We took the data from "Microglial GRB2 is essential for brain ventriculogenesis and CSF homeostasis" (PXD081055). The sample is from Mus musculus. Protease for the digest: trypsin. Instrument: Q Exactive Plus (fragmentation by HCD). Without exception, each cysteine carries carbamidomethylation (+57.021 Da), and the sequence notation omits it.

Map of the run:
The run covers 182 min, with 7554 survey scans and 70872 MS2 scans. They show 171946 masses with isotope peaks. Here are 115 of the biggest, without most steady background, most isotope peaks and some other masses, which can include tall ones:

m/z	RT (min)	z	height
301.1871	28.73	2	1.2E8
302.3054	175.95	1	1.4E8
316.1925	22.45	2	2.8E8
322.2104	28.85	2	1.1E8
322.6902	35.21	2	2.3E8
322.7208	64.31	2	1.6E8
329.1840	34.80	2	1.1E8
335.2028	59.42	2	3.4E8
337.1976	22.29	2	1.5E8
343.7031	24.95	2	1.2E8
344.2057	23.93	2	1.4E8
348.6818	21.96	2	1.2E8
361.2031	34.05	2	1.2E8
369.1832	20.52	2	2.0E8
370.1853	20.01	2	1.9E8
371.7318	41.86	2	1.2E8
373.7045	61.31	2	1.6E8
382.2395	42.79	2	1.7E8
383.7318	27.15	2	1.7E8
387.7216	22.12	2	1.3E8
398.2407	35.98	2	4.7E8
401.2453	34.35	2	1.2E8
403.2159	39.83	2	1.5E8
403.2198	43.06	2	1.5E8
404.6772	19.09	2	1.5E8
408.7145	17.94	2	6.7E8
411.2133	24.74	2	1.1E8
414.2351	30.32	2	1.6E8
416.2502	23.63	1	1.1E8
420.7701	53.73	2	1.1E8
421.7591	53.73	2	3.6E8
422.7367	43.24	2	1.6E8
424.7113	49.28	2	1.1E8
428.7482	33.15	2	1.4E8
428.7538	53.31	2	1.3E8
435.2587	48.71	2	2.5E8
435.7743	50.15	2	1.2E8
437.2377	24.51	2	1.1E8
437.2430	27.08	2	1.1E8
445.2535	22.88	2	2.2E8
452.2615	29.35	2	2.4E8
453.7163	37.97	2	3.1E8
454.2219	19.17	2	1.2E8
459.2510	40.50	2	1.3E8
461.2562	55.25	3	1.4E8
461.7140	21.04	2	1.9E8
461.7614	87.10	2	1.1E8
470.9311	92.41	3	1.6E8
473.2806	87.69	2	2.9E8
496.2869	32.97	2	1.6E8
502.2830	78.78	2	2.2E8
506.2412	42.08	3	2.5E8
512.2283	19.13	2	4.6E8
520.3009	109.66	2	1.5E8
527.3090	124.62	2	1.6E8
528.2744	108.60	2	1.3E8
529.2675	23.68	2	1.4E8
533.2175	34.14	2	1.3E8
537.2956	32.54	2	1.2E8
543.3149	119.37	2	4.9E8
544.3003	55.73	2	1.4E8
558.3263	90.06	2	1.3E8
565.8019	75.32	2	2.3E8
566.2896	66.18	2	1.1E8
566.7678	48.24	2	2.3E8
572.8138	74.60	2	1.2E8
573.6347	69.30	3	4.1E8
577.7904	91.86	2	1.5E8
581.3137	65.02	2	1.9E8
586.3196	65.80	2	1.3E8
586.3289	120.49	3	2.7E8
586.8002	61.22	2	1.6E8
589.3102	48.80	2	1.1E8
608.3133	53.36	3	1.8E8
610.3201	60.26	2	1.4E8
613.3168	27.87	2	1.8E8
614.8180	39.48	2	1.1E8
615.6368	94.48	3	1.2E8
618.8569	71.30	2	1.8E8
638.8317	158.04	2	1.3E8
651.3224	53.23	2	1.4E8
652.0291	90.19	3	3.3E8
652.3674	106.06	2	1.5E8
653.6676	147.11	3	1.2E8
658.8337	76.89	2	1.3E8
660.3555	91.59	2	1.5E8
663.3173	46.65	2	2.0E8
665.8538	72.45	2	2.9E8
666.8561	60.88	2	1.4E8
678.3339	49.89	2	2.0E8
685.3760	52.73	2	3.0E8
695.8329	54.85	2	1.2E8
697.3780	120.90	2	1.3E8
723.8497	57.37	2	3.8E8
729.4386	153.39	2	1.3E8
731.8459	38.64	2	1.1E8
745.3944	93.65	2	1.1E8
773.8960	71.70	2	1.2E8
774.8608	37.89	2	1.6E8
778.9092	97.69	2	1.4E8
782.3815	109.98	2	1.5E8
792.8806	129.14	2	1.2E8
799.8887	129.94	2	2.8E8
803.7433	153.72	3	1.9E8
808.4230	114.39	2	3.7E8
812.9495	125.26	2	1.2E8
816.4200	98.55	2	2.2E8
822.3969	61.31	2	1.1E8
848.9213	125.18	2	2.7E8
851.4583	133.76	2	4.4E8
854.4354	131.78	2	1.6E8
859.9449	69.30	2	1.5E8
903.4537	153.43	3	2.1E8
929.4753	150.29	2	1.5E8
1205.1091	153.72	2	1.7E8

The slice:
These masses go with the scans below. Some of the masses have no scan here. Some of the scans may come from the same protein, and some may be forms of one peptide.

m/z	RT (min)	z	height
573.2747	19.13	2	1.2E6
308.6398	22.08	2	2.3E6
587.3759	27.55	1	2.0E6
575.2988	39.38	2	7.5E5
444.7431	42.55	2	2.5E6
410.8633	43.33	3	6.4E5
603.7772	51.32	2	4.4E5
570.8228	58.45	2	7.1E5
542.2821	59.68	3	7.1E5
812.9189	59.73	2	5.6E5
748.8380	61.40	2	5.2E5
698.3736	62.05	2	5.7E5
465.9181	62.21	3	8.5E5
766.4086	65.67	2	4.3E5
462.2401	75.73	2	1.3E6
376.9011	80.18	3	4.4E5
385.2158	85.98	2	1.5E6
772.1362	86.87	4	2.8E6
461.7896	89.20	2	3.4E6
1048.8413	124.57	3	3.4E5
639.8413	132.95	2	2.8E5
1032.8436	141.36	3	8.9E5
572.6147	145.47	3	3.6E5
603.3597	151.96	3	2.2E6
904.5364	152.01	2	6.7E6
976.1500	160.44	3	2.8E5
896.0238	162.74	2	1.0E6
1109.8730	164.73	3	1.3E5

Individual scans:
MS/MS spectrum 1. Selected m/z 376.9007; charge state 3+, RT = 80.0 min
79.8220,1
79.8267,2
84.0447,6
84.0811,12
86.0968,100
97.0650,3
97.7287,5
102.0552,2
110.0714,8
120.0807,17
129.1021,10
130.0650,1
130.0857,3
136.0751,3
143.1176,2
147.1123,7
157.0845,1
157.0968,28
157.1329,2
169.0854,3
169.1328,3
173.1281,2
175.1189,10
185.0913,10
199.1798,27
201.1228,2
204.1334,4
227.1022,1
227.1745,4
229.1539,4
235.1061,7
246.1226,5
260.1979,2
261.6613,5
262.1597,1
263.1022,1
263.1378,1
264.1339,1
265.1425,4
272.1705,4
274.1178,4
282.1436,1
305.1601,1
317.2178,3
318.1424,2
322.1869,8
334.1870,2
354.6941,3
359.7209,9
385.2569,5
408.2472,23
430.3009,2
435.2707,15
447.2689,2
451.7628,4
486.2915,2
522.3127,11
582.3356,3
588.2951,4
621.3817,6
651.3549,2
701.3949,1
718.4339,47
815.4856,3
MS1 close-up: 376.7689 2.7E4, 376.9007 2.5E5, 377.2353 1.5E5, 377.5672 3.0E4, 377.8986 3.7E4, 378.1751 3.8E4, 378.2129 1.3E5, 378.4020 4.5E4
Annotation:
175.1189 y1
272.1705 y2
385.2569 y3
522.3127 y4
261.6613 y4 2+
621.3817 y5
718.4339 y6
359.7209 y6 2+
815.4856 y7
408.2472 y7 2+
451.7628 y8 2+
227.1745 b2
199.1798 a2
157.0968 internal SP-CO
173.1281 internal IS-CO
185.0913 internal SP
201.1228 internal IS
264.1339 internal SPP-H2O
282.1436 internal SPP
334.1870 internal PVH
447.2689 internal PVHL
86.0968 L/I immonium
110.0714 H immonium
Possible sequences: {"LISPPVHLPR": "high"}
From: Neuropilin-2 (Nrp2, O35375)

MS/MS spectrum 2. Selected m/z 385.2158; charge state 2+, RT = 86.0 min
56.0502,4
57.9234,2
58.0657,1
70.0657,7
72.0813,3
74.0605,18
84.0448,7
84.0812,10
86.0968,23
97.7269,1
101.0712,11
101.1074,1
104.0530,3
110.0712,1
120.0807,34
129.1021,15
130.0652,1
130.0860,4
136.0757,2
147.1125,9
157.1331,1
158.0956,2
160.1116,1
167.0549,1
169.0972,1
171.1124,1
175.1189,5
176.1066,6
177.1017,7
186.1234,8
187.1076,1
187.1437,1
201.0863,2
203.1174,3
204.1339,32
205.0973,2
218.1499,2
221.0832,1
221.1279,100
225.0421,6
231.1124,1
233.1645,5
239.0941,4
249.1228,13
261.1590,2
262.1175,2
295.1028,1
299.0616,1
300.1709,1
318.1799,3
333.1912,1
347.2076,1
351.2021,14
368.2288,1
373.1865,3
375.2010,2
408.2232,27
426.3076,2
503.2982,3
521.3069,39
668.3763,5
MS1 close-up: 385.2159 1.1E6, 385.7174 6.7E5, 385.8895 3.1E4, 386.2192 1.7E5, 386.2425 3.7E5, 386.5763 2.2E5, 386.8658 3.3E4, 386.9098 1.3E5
Annotation:
147.1125 y1
204.1339 y2
351.2021 y3
408.2232 y4
521.3069 y5
261.1590 y5 2+
668.3763 y6
249.1228 b2
129.1021 y1-H2O
130.0860 y1-NH3
186.1234 y2-H2O
187.1076 y2-NH3
333.1912 y3-H2O
231.1124 b2-H2O
74.0605 a1
221.1279 a2
171.1124 internal LG
177.1017 internal GF-CO
205.0973 internal GF
262.1175 internal GFG
318.1799 internal FLG
375.2010 internal LGFG
84.0812 K-NH3 immonium
86.0968 L/I immonium
101.1074 K immonium
120.0807 F immonium
Possible sequences: {"TFLGFGK": "high"}
From: Ubiquitin carboxyl-terminal hydrolase 5 (Usp5, P56399)

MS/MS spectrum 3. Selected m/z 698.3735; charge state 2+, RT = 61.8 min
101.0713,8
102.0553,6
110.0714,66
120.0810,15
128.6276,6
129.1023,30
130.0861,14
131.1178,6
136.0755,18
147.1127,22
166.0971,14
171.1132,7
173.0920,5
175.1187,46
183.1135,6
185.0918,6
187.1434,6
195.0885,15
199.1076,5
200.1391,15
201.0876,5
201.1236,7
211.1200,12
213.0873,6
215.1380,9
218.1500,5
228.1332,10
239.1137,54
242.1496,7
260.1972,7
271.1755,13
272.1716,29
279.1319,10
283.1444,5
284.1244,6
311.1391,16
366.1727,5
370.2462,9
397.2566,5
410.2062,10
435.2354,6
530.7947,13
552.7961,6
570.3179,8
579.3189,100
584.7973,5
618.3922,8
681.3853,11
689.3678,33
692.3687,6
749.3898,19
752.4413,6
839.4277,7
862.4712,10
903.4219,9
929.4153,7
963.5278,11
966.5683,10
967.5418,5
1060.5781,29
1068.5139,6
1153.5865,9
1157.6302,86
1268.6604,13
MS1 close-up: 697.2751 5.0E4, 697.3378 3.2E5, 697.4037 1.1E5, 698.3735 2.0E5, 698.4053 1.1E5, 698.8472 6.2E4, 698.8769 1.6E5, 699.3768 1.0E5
Annotation:
175.1187 y1
435.2354 y3
692.3687 y6
749.3898 y7
862.4712 y8
963.5278 y9
1060.5781 y10
530.7947 y10 2+
1157.6302 y11
579.3189 y11 2+
239.1137 b2
570.3179 y11-H2O 2+
211.1200 a2
689.3678 precursor-H2O 2+
171.1132 internal IG
183.1135 internal SL-H2O
187.1434 internal TI-CO
199.1076 internal TP
201.1236 internal SL
215.1380 internal TI
228.1332 internal IGG
110.0714 H immonium
136.0755 Y immonium
Possible sequences: {"HTPPTIGGSLPYR": "high"}
From: Abl interactor 2 (Abi2, P62484)

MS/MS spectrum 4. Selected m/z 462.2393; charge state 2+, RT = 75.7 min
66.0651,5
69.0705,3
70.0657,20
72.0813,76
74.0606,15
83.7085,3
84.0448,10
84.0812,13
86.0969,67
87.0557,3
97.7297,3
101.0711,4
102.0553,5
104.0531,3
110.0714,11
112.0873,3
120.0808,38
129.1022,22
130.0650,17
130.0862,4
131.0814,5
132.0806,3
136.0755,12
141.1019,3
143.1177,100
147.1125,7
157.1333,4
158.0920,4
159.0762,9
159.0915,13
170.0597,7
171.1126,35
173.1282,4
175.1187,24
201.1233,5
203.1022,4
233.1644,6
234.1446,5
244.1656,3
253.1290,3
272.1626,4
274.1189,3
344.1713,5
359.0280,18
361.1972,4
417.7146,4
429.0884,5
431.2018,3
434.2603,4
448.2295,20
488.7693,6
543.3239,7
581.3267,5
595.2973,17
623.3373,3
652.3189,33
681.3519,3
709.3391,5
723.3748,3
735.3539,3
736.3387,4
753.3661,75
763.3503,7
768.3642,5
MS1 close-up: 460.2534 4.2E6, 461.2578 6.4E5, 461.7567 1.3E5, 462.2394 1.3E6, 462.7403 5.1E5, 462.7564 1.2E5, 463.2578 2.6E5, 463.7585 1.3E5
Annotation:
175.1187 y1
361.1972 y2
448.2295 y3
595.2973 y4
652.3189 y5
753.3661 y6
171.1126 b2
272.1626 b3
158.0920 y1-NH3
344.1713 y2-NH3
431.2018 y3-NH3
735.3539 y6-H2O
736.3387 y6-NH3
417.7146 y7-H2O 2+
143.1177 a2
244.1656 a3
131.0814 internal TG-CO
159.0762 internal TG
173.1282 internal VT-CO
201.1233 internal VT
274.1189 internal SW
72.0813 V immonium
74.0606 T immonium
112.0873 R-NH3 immonium
120.0808 F immonium
159.0915 W immonium
Possible sequences: {"AVTGFSWR": "high"}
From: DmX-like protein 2 (Dmxl2, Q8BPN8)

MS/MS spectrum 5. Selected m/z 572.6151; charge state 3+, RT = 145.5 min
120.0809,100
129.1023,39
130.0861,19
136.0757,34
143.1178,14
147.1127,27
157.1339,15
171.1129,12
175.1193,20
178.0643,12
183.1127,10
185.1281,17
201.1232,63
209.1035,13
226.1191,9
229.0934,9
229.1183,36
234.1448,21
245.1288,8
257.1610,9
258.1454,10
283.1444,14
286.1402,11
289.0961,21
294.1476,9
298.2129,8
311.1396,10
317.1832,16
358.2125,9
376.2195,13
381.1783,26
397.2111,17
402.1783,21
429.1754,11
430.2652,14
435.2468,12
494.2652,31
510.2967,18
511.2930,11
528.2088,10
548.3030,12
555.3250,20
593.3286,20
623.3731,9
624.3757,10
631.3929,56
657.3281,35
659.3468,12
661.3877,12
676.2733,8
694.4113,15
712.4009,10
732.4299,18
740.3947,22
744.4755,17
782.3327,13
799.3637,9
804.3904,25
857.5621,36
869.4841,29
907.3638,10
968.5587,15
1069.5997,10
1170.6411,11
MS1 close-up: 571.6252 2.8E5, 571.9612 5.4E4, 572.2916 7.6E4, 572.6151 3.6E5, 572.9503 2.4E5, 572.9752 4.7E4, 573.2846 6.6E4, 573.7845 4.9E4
Annotation:
147.1127 y1
294.1476 y2
381.1783 y3
494.2652 y4
657.3281 y5
804.3904 y6
229.0934 b2
429.1754 b4
799.3637 b8
129.1023 y1-H2O
130.0861 y1-NH3
317.1832 y3-CH4SO
430.2652 y4-CH4SO
593.3286 y5-CH4SO
740.3947 y6-CH4SO
782.3327 b8-NH3
120.0809 F immonium
136.0757 Y immonium
Possible sequences: {"NNEALDAALFYLSM(+15.99)K": "high"}
From: DmX-like protein 2 (Dmxl2, Q8BPN8)
Probably mixed in: AHMGMFTELAILYSK (3+, m/z 571.29): b2 209.1035, y2 234.1448, y3 397.2111, b5 528.2088, y5 623.3731, y6 694.4113

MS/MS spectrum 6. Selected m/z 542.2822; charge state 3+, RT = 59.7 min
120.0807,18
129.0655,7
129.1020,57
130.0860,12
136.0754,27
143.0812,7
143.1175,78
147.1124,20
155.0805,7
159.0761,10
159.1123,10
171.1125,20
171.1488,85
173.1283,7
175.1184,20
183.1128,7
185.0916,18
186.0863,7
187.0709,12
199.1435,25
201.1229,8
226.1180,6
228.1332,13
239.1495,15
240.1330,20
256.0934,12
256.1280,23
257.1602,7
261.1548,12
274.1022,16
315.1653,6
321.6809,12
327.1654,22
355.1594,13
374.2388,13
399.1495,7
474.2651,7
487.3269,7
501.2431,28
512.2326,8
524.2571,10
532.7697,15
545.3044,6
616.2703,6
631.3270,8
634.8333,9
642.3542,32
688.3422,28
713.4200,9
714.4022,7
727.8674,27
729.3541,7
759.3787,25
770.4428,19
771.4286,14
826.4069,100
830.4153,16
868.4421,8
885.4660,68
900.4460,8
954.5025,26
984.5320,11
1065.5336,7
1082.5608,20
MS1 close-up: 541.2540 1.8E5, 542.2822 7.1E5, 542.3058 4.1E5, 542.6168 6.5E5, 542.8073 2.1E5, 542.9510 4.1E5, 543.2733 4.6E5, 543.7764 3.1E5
Annotation:
147.1124 y1
474.2651 y5
545.3044 y6
642.3542 y7
321.6809 y7 2+
900.4460 y9
129.0655 b2
186.0863 b3
129.1020 y1-H2O
130.0860 y1-NH3
257.1602 y2-H2O
315.1653 y3-NH3
Possible sequences: {"GAGAAAAAALEEPAAAGQK": "fairly high"}
From: Diacylglycerol kinase iota (Dgki, D3YWQ0)
Probably mixed in: AVGESVQKPLDYYR (3+, m/z 542.28): b2 171.1125, y1 175.1184, b3 228.1332, y3 501.2431, y4 616.2703, y5 729.3541, y6 826.4069, y7 954.5025, y8 1082.5608

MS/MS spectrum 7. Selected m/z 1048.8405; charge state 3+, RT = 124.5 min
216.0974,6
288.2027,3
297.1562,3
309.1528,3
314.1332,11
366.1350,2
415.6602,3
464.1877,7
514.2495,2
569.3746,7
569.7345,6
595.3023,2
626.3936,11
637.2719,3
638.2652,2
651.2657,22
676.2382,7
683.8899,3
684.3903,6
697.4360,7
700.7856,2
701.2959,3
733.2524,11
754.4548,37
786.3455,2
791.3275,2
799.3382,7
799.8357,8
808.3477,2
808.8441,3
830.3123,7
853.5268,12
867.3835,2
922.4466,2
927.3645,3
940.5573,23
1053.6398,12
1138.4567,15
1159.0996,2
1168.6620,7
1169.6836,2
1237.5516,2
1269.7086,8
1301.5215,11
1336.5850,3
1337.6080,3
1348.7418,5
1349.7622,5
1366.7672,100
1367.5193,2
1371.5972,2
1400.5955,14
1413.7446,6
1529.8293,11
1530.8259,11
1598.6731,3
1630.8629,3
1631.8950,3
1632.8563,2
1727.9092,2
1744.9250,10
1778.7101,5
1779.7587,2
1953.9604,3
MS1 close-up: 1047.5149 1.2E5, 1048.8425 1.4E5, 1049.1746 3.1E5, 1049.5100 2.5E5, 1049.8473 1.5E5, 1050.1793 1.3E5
Annotation:
288.2027 y2
569.3746 y5
626.3936 y6
697.4360 y7
754.4548 y8
853.5268 y9
940.5573 y10
1053.6398 y11
1168.6620 y12
1269.7086 y13
1366.7672 y14
683.8899 y14 2+
1529.8293 y15
1630.8629 y16
1744.9250 y17
676.2382 b5
733.2524 b6
830.3123 b7
415.6602 b7 2+
927.3645 b8
464.1877 b8 2+
1138.4567 b10
569.7345 b10 2+
1301.5215 b11
651.2657 b11 2+
1400.5955 b12
808.3477 b14 2+
1348.7418 y14-H2O
1727.9092 y17-NH3
1336.5850 b12-CH4SO
1598.6731 b14-NH3
799.3382 b14-H2O 2+
799.8357 b14-NH3 2+
216.0974 internal NT
297.1562 internal AGPA
309.1528 internal PPN
314.1332 internal PTD
514.2495 internal PTDLS
808.8441 b14 2+ isotope
1530.8259 y15 isotope
Possible sequences: {"M(+15.99)DHFEGPPPNYVNTYPTDLSVGAGPAILR": "high"}
From: DmX-like protein 2 (Dmxl2, Q8BPN8)

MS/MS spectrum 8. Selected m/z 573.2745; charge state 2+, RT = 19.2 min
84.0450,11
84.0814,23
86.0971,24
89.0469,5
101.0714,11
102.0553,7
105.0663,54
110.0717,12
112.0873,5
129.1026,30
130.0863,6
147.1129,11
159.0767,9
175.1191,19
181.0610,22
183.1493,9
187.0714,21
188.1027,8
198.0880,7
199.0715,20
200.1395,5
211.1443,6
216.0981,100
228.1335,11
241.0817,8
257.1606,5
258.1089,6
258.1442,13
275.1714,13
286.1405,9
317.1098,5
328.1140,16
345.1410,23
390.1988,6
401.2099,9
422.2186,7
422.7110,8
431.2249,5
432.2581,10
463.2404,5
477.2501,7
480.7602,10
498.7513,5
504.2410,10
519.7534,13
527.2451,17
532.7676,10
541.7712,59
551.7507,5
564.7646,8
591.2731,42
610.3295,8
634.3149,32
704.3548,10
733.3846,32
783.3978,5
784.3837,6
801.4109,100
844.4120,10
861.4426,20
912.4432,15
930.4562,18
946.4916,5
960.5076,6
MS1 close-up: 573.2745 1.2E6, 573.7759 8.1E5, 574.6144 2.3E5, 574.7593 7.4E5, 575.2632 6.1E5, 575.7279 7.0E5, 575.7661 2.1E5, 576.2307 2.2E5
Annotation:
147.1129 y1
275.1714 y2
390.1988 y3
504.2410 y4
591.2731 y5
704.3548 y6
801.4109 y7
401.2099 y7 2+
930.4562 y8
216.0981 b2
345.1410 b3
129.1026 y1-H2O
130.0863 y1-NH3
257.1606 y2-H2O
258.1442 y2-NH3
783.3978 y7-H2O
784.3837 y7-NH3
912.4432 y8-H2O
198.0880 b2-H2O
199.0715 b2-NH3
328.1140 b3-NH3
188.1027 a2
564.7646 precursor-NH3 2+
183.1493 internal PI-CO
211.1443 internal PI
258.1089 internal QE
317.1098 internal SND
527.2451 internal PISND
84.0450 E-H2O immonium
84.0814 K-NH3 immonium
86.0971 L/I immonium
101.0714 Q immonium
102.0553 E immonium
Possible sequences: {"SQEPISNDQK": "high"}
From: Protein LYRIC (Mtdh, Q80WJ7)

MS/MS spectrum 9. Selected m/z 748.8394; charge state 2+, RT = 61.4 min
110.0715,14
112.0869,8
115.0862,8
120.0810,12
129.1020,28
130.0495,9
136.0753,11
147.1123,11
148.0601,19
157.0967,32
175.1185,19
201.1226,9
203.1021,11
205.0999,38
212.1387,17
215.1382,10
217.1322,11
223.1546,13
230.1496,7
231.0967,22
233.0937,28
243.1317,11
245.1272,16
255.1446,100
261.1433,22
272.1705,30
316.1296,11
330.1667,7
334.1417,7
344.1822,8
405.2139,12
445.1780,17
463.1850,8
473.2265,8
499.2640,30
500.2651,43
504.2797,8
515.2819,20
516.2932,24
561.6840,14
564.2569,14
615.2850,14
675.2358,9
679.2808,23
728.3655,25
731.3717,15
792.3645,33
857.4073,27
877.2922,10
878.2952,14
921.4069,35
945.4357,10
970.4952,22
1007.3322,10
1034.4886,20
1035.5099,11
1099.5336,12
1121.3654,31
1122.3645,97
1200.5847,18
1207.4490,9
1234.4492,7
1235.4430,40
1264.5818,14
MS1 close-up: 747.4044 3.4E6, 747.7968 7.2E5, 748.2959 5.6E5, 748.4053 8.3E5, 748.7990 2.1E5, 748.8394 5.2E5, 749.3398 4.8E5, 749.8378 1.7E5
Annotation:
175.1185 y1
564.2569 y4
679.2808 y5
792.3645 y6
921.4069 y7
1034.4886 y8
1264.5818 y10
233.0937 b2
334.1417 b3
463.1850 b4
615.2850 y5-CH4SO
728.3655 y6-CH4SO
857.4073 y7-CH4SO
970.4952 y8-CH4SO
1099.5336 y9-CH4SO
1200.5847 y10-CH4SO
316.1296 b3-H2O
445.1780 b4-H2O
205.0999 a2
344.1822 internal TEL
473.2265 internal TELE
112.0869 R-NH3 immonium
Possible sequences: {"TMTELEIDM(+15.99)NQR": "high"}
From: Ubiquitin carboxyl-terminal hydrolase 5 (Usp5, P56399)
Probably mixed in: SGYHDDSDEDLLE (2+, m/z 747.80): y1 148.0601, y2 261.1433, b6 675.2358, b8 877.2922, b10 1121.3654, b11 1234.4492

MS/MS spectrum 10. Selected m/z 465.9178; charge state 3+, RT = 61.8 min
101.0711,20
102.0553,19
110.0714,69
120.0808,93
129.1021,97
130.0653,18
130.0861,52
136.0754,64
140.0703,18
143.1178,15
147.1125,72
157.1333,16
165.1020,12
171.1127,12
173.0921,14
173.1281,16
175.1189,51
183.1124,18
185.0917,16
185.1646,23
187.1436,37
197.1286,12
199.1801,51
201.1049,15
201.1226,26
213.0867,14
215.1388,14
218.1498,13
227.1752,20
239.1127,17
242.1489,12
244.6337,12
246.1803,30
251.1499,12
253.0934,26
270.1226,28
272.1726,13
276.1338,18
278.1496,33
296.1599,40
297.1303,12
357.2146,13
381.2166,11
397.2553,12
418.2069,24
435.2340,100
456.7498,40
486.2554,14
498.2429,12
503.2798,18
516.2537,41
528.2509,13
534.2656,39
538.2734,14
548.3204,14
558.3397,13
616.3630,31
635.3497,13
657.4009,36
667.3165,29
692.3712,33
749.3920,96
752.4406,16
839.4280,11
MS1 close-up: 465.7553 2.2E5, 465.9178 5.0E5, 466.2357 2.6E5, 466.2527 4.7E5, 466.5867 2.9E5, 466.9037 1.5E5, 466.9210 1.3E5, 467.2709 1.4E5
Same neutral mass as scan 3, in a different charge state and at about the same time. Recurring here: scan 3's b2, y1, y3, y6 and y7.
Annotation:
175.1189 y1
435.2340 y3
548.3204 y4
635.3497 y5
692.3712 y6
749.3920 y7
239.1127 b2
534.2656 b5
418.2069 y3-NH3
516.2537 b5-H2O
278.1496 internal TPP-H2O
296.1599 internal TPP
110.0714 H immonium
136.0754 Y immonium
Possible sequences: {"HTPPTIGGSLPYR": "high"}
From: Abl interactor 2 (Abi2, P62484)

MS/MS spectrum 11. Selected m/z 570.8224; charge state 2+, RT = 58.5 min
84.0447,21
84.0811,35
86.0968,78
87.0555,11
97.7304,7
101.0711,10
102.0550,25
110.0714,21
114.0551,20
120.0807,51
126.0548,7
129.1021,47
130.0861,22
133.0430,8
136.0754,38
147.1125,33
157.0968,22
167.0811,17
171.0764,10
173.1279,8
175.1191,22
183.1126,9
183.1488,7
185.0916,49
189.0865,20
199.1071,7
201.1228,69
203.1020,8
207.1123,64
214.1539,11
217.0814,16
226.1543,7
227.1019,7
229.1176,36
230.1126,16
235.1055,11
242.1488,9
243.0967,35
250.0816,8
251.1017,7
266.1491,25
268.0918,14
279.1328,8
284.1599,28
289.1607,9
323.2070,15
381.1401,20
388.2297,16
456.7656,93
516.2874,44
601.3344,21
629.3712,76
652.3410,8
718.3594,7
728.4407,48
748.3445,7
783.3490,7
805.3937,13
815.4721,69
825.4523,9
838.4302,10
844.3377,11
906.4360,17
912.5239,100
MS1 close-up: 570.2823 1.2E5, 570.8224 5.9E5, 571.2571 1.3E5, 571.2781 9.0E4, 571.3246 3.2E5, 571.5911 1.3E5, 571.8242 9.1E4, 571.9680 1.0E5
Annotation:
175.1191 y1
289.1607 y2
388.2297 y3
516.2874 y4
629.3712 y5
728.4407 y6
815.4721 y7
912.5239 y8
456.7656 y8 2+
229.1176 b2
201.1228 a2
157.0968 internal PS-CO
167.0811 internal PS-H2O
185.0916 internal PS
199.1071 internal EP-CO
214.1539 internal LQ-CO
227.1019 internal EP
242.1488 internal LQ
266.1491 internal PSV-H2O
284.1599 internal PSV
84.0447 E-H2O immonium
86.0968 L/I immonium
87.0555 N immonium
101.0711 Q immonium
102.0550 E immonium
Possible sequences: {"VEPSVLQVNR": "high"}
From: Sorting nexin-16 (Snx16, Q8C080)

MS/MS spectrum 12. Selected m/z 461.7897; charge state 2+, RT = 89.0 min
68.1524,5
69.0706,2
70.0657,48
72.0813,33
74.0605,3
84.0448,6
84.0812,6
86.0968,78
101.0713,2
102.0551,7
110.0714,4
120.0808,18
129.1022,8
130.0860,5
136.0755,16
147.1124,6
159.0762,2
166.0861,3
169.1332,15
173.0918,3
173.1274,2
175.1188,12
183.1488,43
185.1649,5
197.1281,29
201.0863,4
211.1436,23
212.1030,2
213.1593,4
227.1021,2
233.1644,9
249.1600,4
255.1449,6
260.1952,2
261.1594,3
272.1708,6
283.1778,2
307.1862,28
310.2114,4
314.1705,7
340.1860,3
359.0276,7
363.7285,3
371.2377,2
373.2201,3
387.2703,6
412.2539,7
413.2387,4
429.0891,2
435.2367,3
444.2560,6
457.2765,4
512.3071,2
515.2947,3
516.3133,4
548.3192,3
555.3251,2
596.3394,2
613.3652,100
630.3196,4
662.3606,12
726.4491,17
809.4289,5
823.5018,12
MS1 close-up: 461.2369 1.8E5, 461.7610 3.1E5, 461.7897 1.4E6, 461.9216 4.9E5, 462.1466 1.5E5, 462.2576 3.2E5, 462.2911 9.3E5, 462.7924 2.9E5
Annotation:
175.1188 y1
387.2703 y3
516.3133 y4
613.3652 y5
307.1862 y5 2+
726.4491 y6
363.7285 y6 2+
823.5018 y7
412.2539 y7 2+
197.1281 b2
310.2114 b3
596.3394 y5-NH3
169.1332 a2
183.1488 internal PL-CO
185.1649 internal LV-CO
211.1436 internal PL
213.1593 internal LV
227.1021 internal PE
340.1860 internal LPE
70.0657 P immonium
72.0813 V immonium
84.0448 E-H2O immonium
86.0968 L/I immonium
102.0551 E immonium
Possible sequences: {"VPLPELVR": "high"}
From: Ubiquitin carboxyl-terminal hydrolase 5 (Usp5, P56399)
Probably mixed in: IFNLYPR (2+, m/z 461.76): b2 261.1594, y2 272.1708, y3 435.2367, y4 548.3192, y5 662.3606, y6 809.4289

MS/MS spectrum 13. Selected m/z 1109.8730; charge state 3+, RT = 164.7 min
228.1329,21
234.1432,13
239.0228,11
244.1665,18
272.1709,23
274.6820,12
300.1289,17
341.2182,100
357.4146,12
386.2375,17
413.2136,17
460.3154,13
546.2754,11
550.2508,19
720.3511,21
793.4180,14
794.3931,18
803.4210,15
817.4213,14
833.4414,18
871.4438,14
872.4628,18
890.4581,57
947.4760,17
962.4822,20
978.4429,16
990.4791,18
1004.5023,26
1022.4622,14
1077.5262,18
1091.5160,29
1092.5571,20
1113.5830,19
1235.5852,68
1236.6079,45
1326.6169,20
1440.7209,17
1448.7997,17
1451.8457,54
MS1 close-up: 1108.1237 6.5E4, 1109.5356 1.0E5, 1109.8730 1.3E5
Annotation:
244.1665 y2
341.2182 y3
793.4180 y7
890.4581 y8
947.4760 y9
1004.5023 y10
546.2754 y11 2+
1235.5852 y13
228.1329 b2
720.3511 b6
833.4414 b7
962.4822 b8
1091.5160 b9
872.4628 y8-H2O
550.2508 internal PPPEE
Possible sequences: {"NITDYLIEEVSAEEEELLGSSGGPPPEEPPK isolated at M+2": "fairly high"}
From: Serrate RNA effector molecule homolog (Srrt, Q99MR6)

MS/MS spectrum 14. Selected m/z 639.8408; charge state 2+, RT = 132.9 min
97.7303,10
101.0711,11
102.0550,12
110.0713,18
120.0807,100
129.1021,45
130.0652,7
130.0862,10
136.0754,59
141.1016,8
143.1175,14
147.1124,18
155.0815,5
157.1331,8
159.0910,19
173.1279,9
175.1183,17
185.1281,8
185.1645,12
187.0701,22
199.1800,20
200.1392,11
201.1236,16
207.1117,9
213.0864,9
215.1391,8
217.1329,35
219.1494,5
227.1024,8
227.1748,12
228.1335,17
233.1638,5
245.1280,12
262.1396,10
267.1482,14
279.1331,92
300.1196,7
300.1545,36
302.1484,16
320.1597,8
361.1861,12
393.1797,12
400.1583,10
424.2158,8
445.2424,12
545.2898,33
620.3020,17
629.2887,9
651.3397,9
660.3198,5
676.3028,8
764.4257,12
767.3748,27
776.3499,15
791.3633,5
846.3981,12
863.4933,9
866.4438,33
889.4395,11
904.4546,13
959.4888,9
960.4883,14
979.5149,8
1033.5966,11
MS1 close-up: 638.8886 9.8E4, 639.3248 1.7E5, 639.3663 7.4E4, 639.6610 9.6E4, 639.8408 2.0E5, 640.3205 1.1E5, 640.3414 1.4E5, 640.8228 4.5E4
Annotation:
147.1124 y1
262.1396 y2
393.1797 y3
620.3020 y6
767.3748 y7
866.4438 y8
979.5149 y9
187.0701 b2
300.1545 b3
129.1021 y1-H2O
130.0862 y1-NH3
302.1484 y6-NH3 2+
228.1335 internal GGL
361.1861 internal VFGG
102.0550 E immonium
120.0807 F immonium
Possible sequences: {"GELIVFGGLMDK": "high"}
From: F-box only protein 42 (Fbxo42, Q6PDJ6)

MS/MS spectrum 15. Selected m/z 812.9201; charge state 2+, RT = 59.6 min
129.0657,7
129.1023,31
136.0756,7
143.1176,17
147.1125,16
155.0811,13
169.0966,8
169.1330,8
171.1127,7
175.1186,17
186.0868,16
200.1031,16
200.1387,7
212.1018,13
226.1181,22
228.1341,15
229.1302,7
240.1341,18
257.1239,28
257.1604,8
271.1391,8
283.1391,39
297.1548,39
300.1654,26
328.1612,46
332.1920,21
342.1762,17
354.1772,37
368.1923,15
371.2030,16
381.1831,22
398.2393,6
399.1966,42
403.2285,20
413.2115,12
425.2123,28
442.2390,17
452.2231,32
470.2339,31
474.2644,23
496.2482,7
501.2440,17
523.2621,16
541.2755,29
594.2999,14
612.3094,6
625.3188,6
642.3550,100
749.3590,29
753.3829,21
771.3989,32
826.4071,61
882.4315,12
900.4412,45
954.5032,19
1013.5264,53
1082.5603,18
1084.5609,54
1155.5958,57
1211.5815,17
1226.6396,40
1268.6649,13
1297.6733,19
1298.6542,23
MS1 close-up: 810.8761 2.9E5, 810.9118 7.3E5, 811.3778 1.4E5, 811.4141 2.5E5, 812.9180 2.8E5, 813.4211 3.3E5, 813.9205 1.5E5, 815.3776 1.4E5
The same neutral mass as scan 6, in a different charge state and at about the same time. The peaks in common include scan 6's b2, b3, y1, y5, y7 and y9.
Annotation:
147.1125 y1
332.1920 y3
403.2285 y4
474.2644 y5
642.3550 y7
771.3989 y8
900.4412 y9
1013.5264 y10
1084.5609 y11
1155.5958 y12
1226.6396 y13
1297.6733 y14
129.0657 b2
186.0868 b3
257.1239 b4
328.1612 b5
399.1966 b6
470.2339 b7
541.2755 b8
612.3094 b9
129.1023 y1-H2O
257.1604 y2-H2O
753.3829 y8-H2O
882.4315 y9-H2O
381.1831 b6-H2O
452.2231 b7-H2O
523.2621 b8-H2O
594.2999 b9-H2O
229.1302 a4
300.1654 a5
371.2030 a6
442.2390 a7
169.0966 internal PA
200.1031 internal AGA
240.1341 internal PAA
271.1391 internal AGAA
368.1923 internal PAAAG
496.2482 internal PAAAGQ
Possible sequences: {"GAGAAAAAALEEPAAAGQK": "high"}
From: Diacylglycerol kinase iota (Dgki, D3YWQ0)

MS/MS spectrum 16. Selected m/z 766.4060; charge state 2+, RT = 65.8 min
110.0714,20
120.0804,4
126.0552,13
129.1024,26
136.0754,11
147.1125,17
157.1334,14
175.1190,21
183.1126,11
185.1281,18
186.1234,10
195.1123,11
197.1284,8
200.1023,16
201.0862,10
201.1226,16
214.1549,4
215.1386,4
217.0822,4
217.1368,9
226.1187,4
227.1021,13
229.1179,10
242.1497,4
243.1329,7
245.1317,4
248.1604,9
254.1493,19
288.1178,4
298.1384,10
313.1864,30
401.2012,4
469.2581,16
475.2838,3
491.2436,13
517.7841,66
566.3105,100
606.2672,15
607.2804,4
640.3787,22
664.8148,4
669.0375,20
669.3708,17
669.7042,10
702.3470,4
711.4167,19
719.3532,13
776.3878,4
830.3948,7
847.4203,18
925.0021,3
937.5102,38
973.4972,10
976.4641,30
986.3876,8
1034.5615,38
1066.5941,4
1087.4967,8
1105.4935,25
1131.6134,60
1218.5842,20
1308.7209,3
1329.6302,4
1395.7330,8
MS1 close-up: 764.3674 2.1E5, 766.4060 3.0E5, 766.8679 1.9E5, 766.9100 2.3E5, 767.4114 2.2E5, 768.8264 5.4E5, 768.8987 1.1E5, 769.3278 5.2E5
Annotation:
175.1190 y1
640.3787 y6
711.4167 y7
937.5102 y9
469.2581 y9 2+
1034.5615 y10
517.7841 y10 2+
1131.6134 y11
566.3105 y11 2+
201.1226 b2
401.2012 b4
183.1126 b2-H2O
254.1493 b3-H2O
195.1123 internal PP
201.0862 internal AE
226.1187 internal APG
227.1021 internal EP
288.1178 internal SAE
298.1384 internal AEP
Possible sequences: {"LSAEPPPEAPGTPLR": "high"}
From: Immunoglobulin superfamily containing leucine-rich repeat protein 2 (Islr2, Q5RKR3)
Probably mixed in: IAQLEEQLDNETK (2+, m/z 765.88): y1 147.1125, b2 185.1281, y2 248.1604, b3 313.1864, y4 491.2436, y6 719.3532, y7 847.4203, y9 1105.4935, y10 1218.5842

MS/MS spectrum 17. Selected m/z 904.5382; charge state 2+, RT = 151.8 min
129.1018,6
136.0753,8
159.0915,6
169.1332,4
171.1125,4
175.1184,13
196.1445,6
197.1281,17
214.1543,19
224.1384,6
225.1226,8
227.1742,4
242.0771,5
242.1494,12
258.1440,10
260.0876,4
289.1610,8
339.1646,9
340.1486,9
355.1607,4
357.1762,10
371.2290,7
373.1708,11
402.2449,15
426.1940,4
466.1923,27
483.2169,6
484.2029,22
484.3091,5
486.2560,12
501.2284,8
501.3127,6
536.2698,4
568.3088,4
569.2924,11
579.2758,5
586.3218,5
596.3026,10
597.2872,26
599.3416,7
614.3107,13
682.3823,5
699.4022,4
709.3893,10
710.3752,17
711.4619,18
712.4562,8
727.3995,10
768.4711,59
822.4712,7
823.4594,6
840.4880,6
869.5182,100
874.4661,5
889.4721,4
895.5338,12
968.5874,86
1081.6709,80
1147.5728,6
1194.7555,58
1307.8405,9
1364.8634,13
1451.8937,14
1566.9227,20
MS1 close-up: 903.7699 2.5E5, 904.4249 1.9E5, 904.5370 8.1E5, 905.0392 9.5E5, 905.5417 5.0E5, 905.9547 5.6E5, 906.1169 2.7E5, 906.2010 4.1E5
Annotation:
175.1184 y1
289.1610 y2
402.2449 y3
501.3127 y4
768.4711 y7
869.5182 y8
968.5874 y9
1081.6709 y10
1194.7555 y11
1307.8405 y12
1364.8634 y13
1451.8937 y14
1566.9227 y15
242.1494 b2
357.1762 b3
501.2284 b5
614.3107 b6
727.3995 b7
840.4880 b8
224.1384 b2-H2O
225.1226 b2-NH3
339.1646 b3-H2O
340.1486 b3-NH3
426.1940 b4-H2O
483.2169 b5-H2O
484.2029 b5-NH3
596.3026 b6-H2O
597.2872 b6-NH3
709.3893 b7-H2O
710.3752 b7-NH3
822.4712 b8-H2O
823.4594 b8-NH3
214.1543 a2
586.3218 a6
699.4022 a7
895.5338 precursor-H2O 2+
171.1125 internal GL
227.1742 internal LL
242.0771 internal DSG-H2O
258.1440 internal SGL
260.0876 internal DSG
371.2290 internal SGLL
373.1708 internal LDSG
Possible sequences: {"QLDSGLLLVTGPLVINR": "high"}
From: Large ribosomal subunit protein eL6 (Rpl6, P47911)

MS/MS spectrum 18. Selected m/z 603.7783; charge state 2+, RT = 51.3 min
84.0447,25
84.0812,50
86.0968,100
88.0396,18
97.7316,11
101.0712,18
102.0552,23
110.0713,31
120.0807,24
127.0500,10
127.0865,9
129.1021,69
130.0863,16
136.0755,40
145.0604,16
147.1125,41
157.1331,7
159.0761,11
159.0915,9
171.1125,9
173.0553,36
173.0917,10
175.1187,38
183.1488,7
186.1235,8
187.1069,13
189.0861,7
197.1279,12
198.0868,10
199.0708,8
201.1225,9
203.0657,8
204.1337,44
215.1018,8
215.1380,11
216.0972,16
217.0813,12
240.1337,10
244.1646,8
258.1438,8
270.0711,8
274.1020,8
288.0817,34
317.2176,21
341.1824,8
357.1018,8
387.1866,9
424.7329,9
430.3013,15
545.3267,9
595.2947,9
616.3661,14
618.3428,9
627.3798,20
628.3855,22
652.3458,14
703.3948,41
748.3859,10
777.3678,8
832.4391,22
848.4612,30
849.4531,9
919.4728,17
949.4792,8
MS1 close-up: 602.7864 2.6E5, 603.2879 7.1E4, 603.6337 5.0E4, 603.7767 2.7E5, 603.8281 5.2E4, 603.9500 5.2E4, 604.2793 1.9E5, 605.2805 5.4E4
Annotation:
147.1125 y1
204.1337 y2
317.2176 y3
430.3013 y4
545.3267 y5
616.3661 y6
703.3948 y7
832.4391 y8
919.4728 y9
173.0553 b2
288.0817 b3
129.1021 y1-H2O
130.0863 y1-NH3
186.1235 y2-H2O
187.1069 y2-NH3
270.0711 b3-H2O
357.1018 b4-H2O
88.0396 a1
145.0604 a2
274.1020 internal SAD
387.1866 internal SADL
84.0447 E-H2O immonium
84.0812 K-NH3 immonium
86.0968 L/I immonium
102.0552 E immonium
Possible sequences: {"DGDSESADLLGK": "high"}
From: Neuropilin-2 (Nrp2, O35375)

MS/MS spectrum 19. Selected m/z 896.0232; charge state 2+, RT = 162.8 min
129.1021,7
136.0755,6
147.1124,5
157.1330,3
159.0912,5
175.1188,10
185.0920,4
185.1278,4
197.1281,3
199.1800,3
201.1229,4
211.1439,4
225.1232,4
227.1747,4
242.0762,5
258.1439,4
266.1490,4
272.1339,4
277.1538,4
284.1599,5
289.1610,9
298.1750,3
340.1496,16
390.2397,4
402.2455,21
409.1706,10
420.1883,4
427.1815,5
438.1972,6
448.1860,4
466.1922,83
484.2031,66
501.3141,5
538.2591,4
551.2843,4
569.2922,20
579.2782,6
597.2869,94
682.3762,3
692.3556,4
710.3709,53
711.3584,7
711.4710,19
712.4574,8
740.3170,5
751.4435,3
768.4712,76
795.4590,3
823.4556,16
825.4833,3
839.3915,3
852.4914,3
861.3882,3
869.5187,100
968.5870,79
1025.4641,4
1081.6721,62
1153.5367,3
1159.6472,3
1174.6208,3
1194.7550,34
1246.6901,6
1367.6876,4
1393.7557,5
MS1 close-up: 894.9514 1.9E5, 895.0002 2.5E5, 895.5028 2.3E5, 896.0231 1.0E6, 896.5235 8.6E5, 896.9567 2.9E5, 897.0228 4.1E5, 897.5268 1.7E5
Against scan 17, this peptide measures about 17.03 Da lighter. Shared peaks include scan 17's y2, y3, y4, y7, y8, y9, y10 and y11. Moved by the same mass: scan 17's b2 to 225.1232, b3 to 340.1496, b5 to 484.2031, b6 to 597.2869, b7 to 710.3709.
Annotation:
175.1188 y1
289.1610 y2
402.2455 y3
501.3141 y4
768.4712 y7
869.5187 y8
968.5870 y9
1081.6721 y10
1194.7550 y11
225.1232 b2
340.1496 b3
427.1815 b4
484.2031 b5
597.2869 b6
710.3709 b7
823.4556 b8
272.1339 y2-NH3
751.4435 y7-NH3
852.4914 y8-NH3
409.1706 b4-H2O
466.1922 b5-H2O
579.2782 b6-H2O
692.3556 b7-H2O
197.1281 a2
569.2922 a6
682.3762 a7
795.4590 a8
199.1800 internal LL-CO
201.1229 internal VT
211.1439 internal PL
227.1747 internal LL
258.1439 internal SGL
Possible sequences: {"(-17.03)-QLDSGLLLVTGPLVINR": "high"}
From: Large ribosomal subunit protein eL6 (Rpl6, P47911)

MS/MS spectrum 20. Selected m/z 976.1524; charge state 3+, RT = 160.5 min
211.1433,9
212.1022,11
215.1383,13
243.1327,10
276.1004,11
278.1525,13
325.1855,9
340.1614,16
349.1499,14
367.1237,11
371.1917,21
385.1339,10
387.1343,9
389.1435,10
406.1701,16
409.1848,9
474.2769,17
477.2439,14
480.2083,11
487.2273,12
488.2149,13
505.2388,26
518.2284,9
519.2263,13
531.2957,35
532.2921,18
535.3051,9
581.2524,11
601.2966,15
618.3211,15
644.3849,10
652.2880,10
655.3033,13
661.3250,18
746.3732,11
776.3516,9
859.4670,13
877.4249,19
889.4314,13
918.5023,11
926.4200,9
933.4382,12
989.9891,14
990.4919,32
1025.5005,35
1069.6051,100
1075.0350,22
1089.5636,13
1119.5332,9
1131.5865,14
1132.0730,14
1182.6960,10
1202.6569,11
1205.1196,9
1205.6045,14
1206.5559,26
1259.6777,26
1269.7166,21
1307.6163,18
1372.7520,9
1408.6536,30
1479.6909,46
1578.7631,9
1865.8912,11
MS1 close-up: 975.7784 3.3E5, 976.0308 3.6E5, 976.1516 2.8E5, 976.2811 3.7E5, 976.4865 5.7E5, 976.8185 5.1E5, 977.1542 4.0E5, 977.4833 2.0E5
Annotation:
532.2921 y4
661.3250 y5
776.3516 y6
889.4314 y7
1119.5332 y9
1206.5559 y10
1307.6163 y11
1408.6536 y12
1479.6909 y13
1578.7631 y14
1865.8912 y17
933.4382 y17 2+
989.9891 y18 2+
1025.5005 y19 2+
1075.0350 y20 2+
1131.5865 y21 2+
1205.1196 y22 2+
243.1327 b2
371.1917 b3
518.2284 b4
601.2966 b5-CH4SO
215.1383 a2
Possible sequences: {"LEQM(+15.99)FLVALADTVATTSTELDENRDK": "high"}
From: DmX-like protein 2 (Dmxl2, Q8BPN8)

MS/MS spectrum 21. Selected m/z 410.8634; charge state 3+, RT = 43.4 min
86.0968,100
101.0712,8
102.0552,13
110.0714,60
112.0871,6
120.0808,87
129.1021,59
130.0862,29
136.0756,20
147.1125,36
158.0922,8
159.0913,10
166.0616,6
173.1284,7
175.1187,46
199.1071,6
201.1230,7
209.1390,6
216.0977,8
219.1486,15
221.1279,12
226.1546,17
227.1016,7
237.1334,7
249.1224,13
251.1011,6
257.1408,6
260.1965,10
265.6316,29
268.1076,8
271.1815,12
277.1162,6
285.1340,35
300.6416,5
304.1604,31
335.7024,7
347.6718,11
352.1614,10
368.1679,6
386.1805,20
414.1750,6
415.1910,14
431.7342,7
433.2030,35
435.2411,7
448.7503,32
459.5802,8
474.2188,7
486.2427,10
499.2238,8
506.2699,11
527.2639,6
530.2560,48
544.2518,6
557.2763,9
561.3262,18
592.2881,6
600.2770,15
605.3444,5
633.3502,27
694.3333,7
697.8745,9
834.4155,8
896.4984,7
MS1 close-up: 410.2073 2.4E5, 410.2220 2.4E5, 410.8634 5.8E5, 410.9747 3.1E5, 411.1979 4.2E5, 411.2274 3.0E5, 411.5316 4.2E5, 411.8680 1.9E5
Annotation:
175.1187 y1
304.1604 y2
433.2030 y3
530.2560 y4
265.6316 y4 2+
249.1224 b2
386.1805 b3
600.2770 b5
300.6416 b5 2+
158.0922 y1-NH3
415.1910 y3-H2O
368.1679 b3-H2O
221.1279 a2
352.1614 internal HVD
102.0552 E immonium
110.0714 H immonium
112.0871 R-NH3 immonium
120.0808 F immonium
Possible sequences: {"TFHVDTPEER": "high"}
From: RAC-gamma serine/threonine-protein kinase (Akt3, Q9WUA6)

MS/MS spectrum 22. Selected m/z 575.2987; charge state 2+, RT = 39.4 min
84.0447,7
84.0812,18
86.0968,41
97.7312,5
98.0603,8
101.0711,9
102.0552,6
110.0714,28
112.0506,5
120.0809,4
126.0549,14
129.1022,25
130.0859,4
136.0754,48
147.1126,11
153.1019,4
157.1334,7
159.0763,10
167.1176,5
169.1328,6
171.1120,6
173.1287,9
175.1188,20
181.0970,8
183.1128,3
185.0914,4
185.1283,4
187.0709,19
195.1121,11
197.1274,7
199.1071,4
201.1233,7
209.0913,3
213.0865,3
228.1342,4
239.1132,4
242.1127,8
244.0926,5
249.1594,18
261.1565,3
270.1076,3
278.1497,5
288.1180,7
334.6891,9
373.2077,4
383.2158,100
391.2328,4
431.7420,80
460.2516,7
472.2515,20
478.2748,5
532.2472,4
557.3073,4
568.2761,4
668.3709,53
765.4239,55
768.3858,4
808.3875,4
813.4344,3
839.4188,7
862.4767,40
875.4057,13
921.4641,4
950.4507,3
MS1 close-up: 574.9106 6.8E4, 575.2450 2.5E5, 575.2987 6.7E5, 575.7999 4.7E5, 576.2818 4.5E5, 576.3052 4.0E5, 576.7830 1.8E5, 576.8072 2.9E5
Annotation:
175.1188 y1
472.2515 y4
668.3709 y6
334.6891 y6 2+
765.4239 y7
383.2158 y7 2+
862.4767 y8
431.7420 y8 2+
187.0709 b2
288.1180 b3
270.1076 b3-H2O
159.0763 a2
167.1176 internal PP-CO
169.1328 internal PV-CO
171.1120 internal TP-CO
181.0970 internal TP-H2O
195.1121 internal PP
197.1274 internal PV
199.1071 internal TP
391.2328 internal PPPV
84.0447 E-H2O immonium
102.0552 E immonium
Possible sequences: {"DATPPPVPAER": "high"}
From: DmX-like protein 2 (Dmxl2, Q8BPN8)

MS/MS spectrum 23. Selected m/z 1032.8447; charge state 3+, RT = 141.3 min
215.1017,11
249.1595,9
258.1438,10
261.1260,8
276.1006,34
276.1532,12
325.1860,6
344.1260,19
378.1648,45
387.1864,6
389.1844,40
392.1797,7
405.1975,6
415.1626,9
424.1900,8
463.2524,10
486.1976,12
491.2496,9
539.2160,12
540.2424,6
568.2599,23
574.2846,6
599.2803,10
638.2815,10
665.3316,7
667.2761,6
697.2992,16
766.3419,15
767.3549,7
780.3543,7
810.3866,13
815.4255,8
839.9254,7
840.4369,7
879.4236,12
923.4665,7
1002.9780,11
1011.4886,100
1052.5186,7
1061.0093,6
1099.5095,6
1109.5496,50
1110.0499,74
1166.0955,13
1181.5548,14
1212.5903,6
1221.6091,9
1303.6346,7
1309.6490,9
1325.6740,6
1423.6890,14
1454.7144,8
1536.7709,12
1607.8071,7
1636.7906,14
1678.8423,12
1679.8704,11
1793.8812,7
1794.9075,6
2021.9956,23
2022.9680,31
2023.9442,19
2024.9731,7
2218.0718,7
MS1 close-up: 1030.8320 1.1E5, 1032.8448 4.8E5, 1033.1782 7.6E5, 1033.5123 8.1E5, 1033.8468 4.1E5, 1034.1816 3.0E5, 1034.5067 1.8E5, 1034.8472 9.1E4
Annotation:
276.1532 y2
405.1975 y3
568.2599 y4
697.2992 y5
810.3866 y6
923.4665 y7
1052.5186 y8
1181.5548 y9
1309.6490 y10
1423.6890 y11
1536.7709 y12
1607.8071 y13
1678.8423 y14
839.9254 y14 2+
1793.8812 y15
2021.9956 y17
1011.4886 y17 2+
1061.0093 y18 2+
2218.0718 y19
1109.5496 y19 2+
1166.0955 y20 2+
215.1017 b2
378.1648 b3
491.2496 b4
638.2815 b5
766.3419 b6
879.4236 b7
1303.6346 b11
258.1438 y2-H2O
387.1864 y3-H2O
1002.9780 y17-NH3 2+
1221.6091 y21-NH3 2+
574.2846 b5-CH4SO
815.4255 b7-CH4SO
463.2524 a4
261.1260 internal IM(+15.99)
276.1006 internal M(+15.99)Q
344.1260 internal PMD
389.1844 internal IM(+15.99)Q
392.1797 internal DYI
415.1626 internal PMDA
424.1900 internal YIM(+15.99)
486.1976 internal PMDAA
539.2160 internal DYIM(+15.99)
599.2803 internal PMDAAL
1110.0499 y19 2+ isotope
Possible sequences: {"VDYIM(+15.99)QLPVPMDAALNKEELLEYEEK": "high"}
From: Ubiquitin carboxyl-terminal hydrolase 5 (Usp5, P56399)

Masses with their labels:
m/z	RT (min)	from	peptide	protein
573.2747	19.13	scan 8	SQEPISNDQK	Mtdh
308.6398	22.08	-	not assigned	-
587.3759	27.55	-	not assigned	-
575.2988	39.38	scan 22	DATPPPVPAER	Dmxl2
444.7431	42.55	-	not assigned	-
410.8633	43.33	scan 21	TFHVDTPEER	Akt3
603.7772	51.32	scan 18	DGDSESADLLGK	Nrp2
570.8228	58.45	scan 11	VEPSVLQVNR	Snx16
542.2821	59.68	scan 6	GAGAAAAAALEEPAAAGQK	Dgki
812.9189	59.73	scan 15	GAGAAAAAALEEPAAAGQK	Dgki
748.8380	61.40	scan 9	TMTELEIDM(+15.99)NQR	Usp5
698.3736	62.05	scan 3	HTPPTIGGSLPYR	Abi2
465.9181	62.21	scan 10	HTPPTIGGSLPYR	Abi2
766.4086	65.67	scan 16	LSAEPPPEAPGTPLR	Islr2
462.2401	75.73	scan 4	AVTGFSWR	Dmxl2
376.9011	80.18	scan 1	LISPPVHLPR	Nrp2
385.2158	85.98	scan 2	TFLGFGK	Usp5
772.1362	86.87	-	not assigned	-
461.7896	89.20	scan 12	VPLPELVR	Usp5
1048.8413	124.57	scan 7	M(+15.99)DHFEGPPPNYVNTYPTDLSVGAGPAILR	Dmxl2
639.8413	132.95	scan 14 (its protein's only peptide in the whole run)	GELIVFGGLMDK	Fbxo42 (rests on one peptide)
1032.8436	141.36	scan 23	VDYIM(+15.99)QLPVPMDAALNKEELLEYEEK	Usp5
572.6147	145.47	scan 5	NNEALDAALFYLSM(+15.99)K	Dmxl2
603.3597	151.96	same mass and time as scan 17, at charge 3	QLDSGLLLVTGPLVINR	Rpl6
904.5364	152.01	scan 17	QLDSGLLLVTGPLVINR	Rpl6
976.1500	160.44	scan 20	LEQM(+15.99)FLVALADTVATTSTELDENRDK	Dmxl2
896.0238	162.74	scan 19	(-17.03)-QLDSGLLLVTGPLVINR	Rpl6
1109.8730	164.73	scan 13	NITDYLIEEVSAEEEELLGSSGGPPPEEPPK isolated at M+2	Srrt

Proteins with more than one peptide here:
- Scans 1 and 18: 2 peptides of Neuropilin-2 (Nrp2, O35375). These scans cover residues 92-103 and 702-711 of its 931 residues.
- Scans 2, 9, 12 and 23: 4 peptides of Ubiquitin carboxyl-terminal hydrolase 5 (Usp5, P56399). These scans cover residues 49-55, 292-303, 483-508 and 517-524 of its 858 residues.
- Scans 4, 5, 7, 20 and 22: 5 peptides of DmX-like protein 2 (Dmxl2, Q8BPN8). These scans cover residues 234-241, 1528-1553, 1659-1673, 2427-2437 and 2557-2585 of its 3032 residues.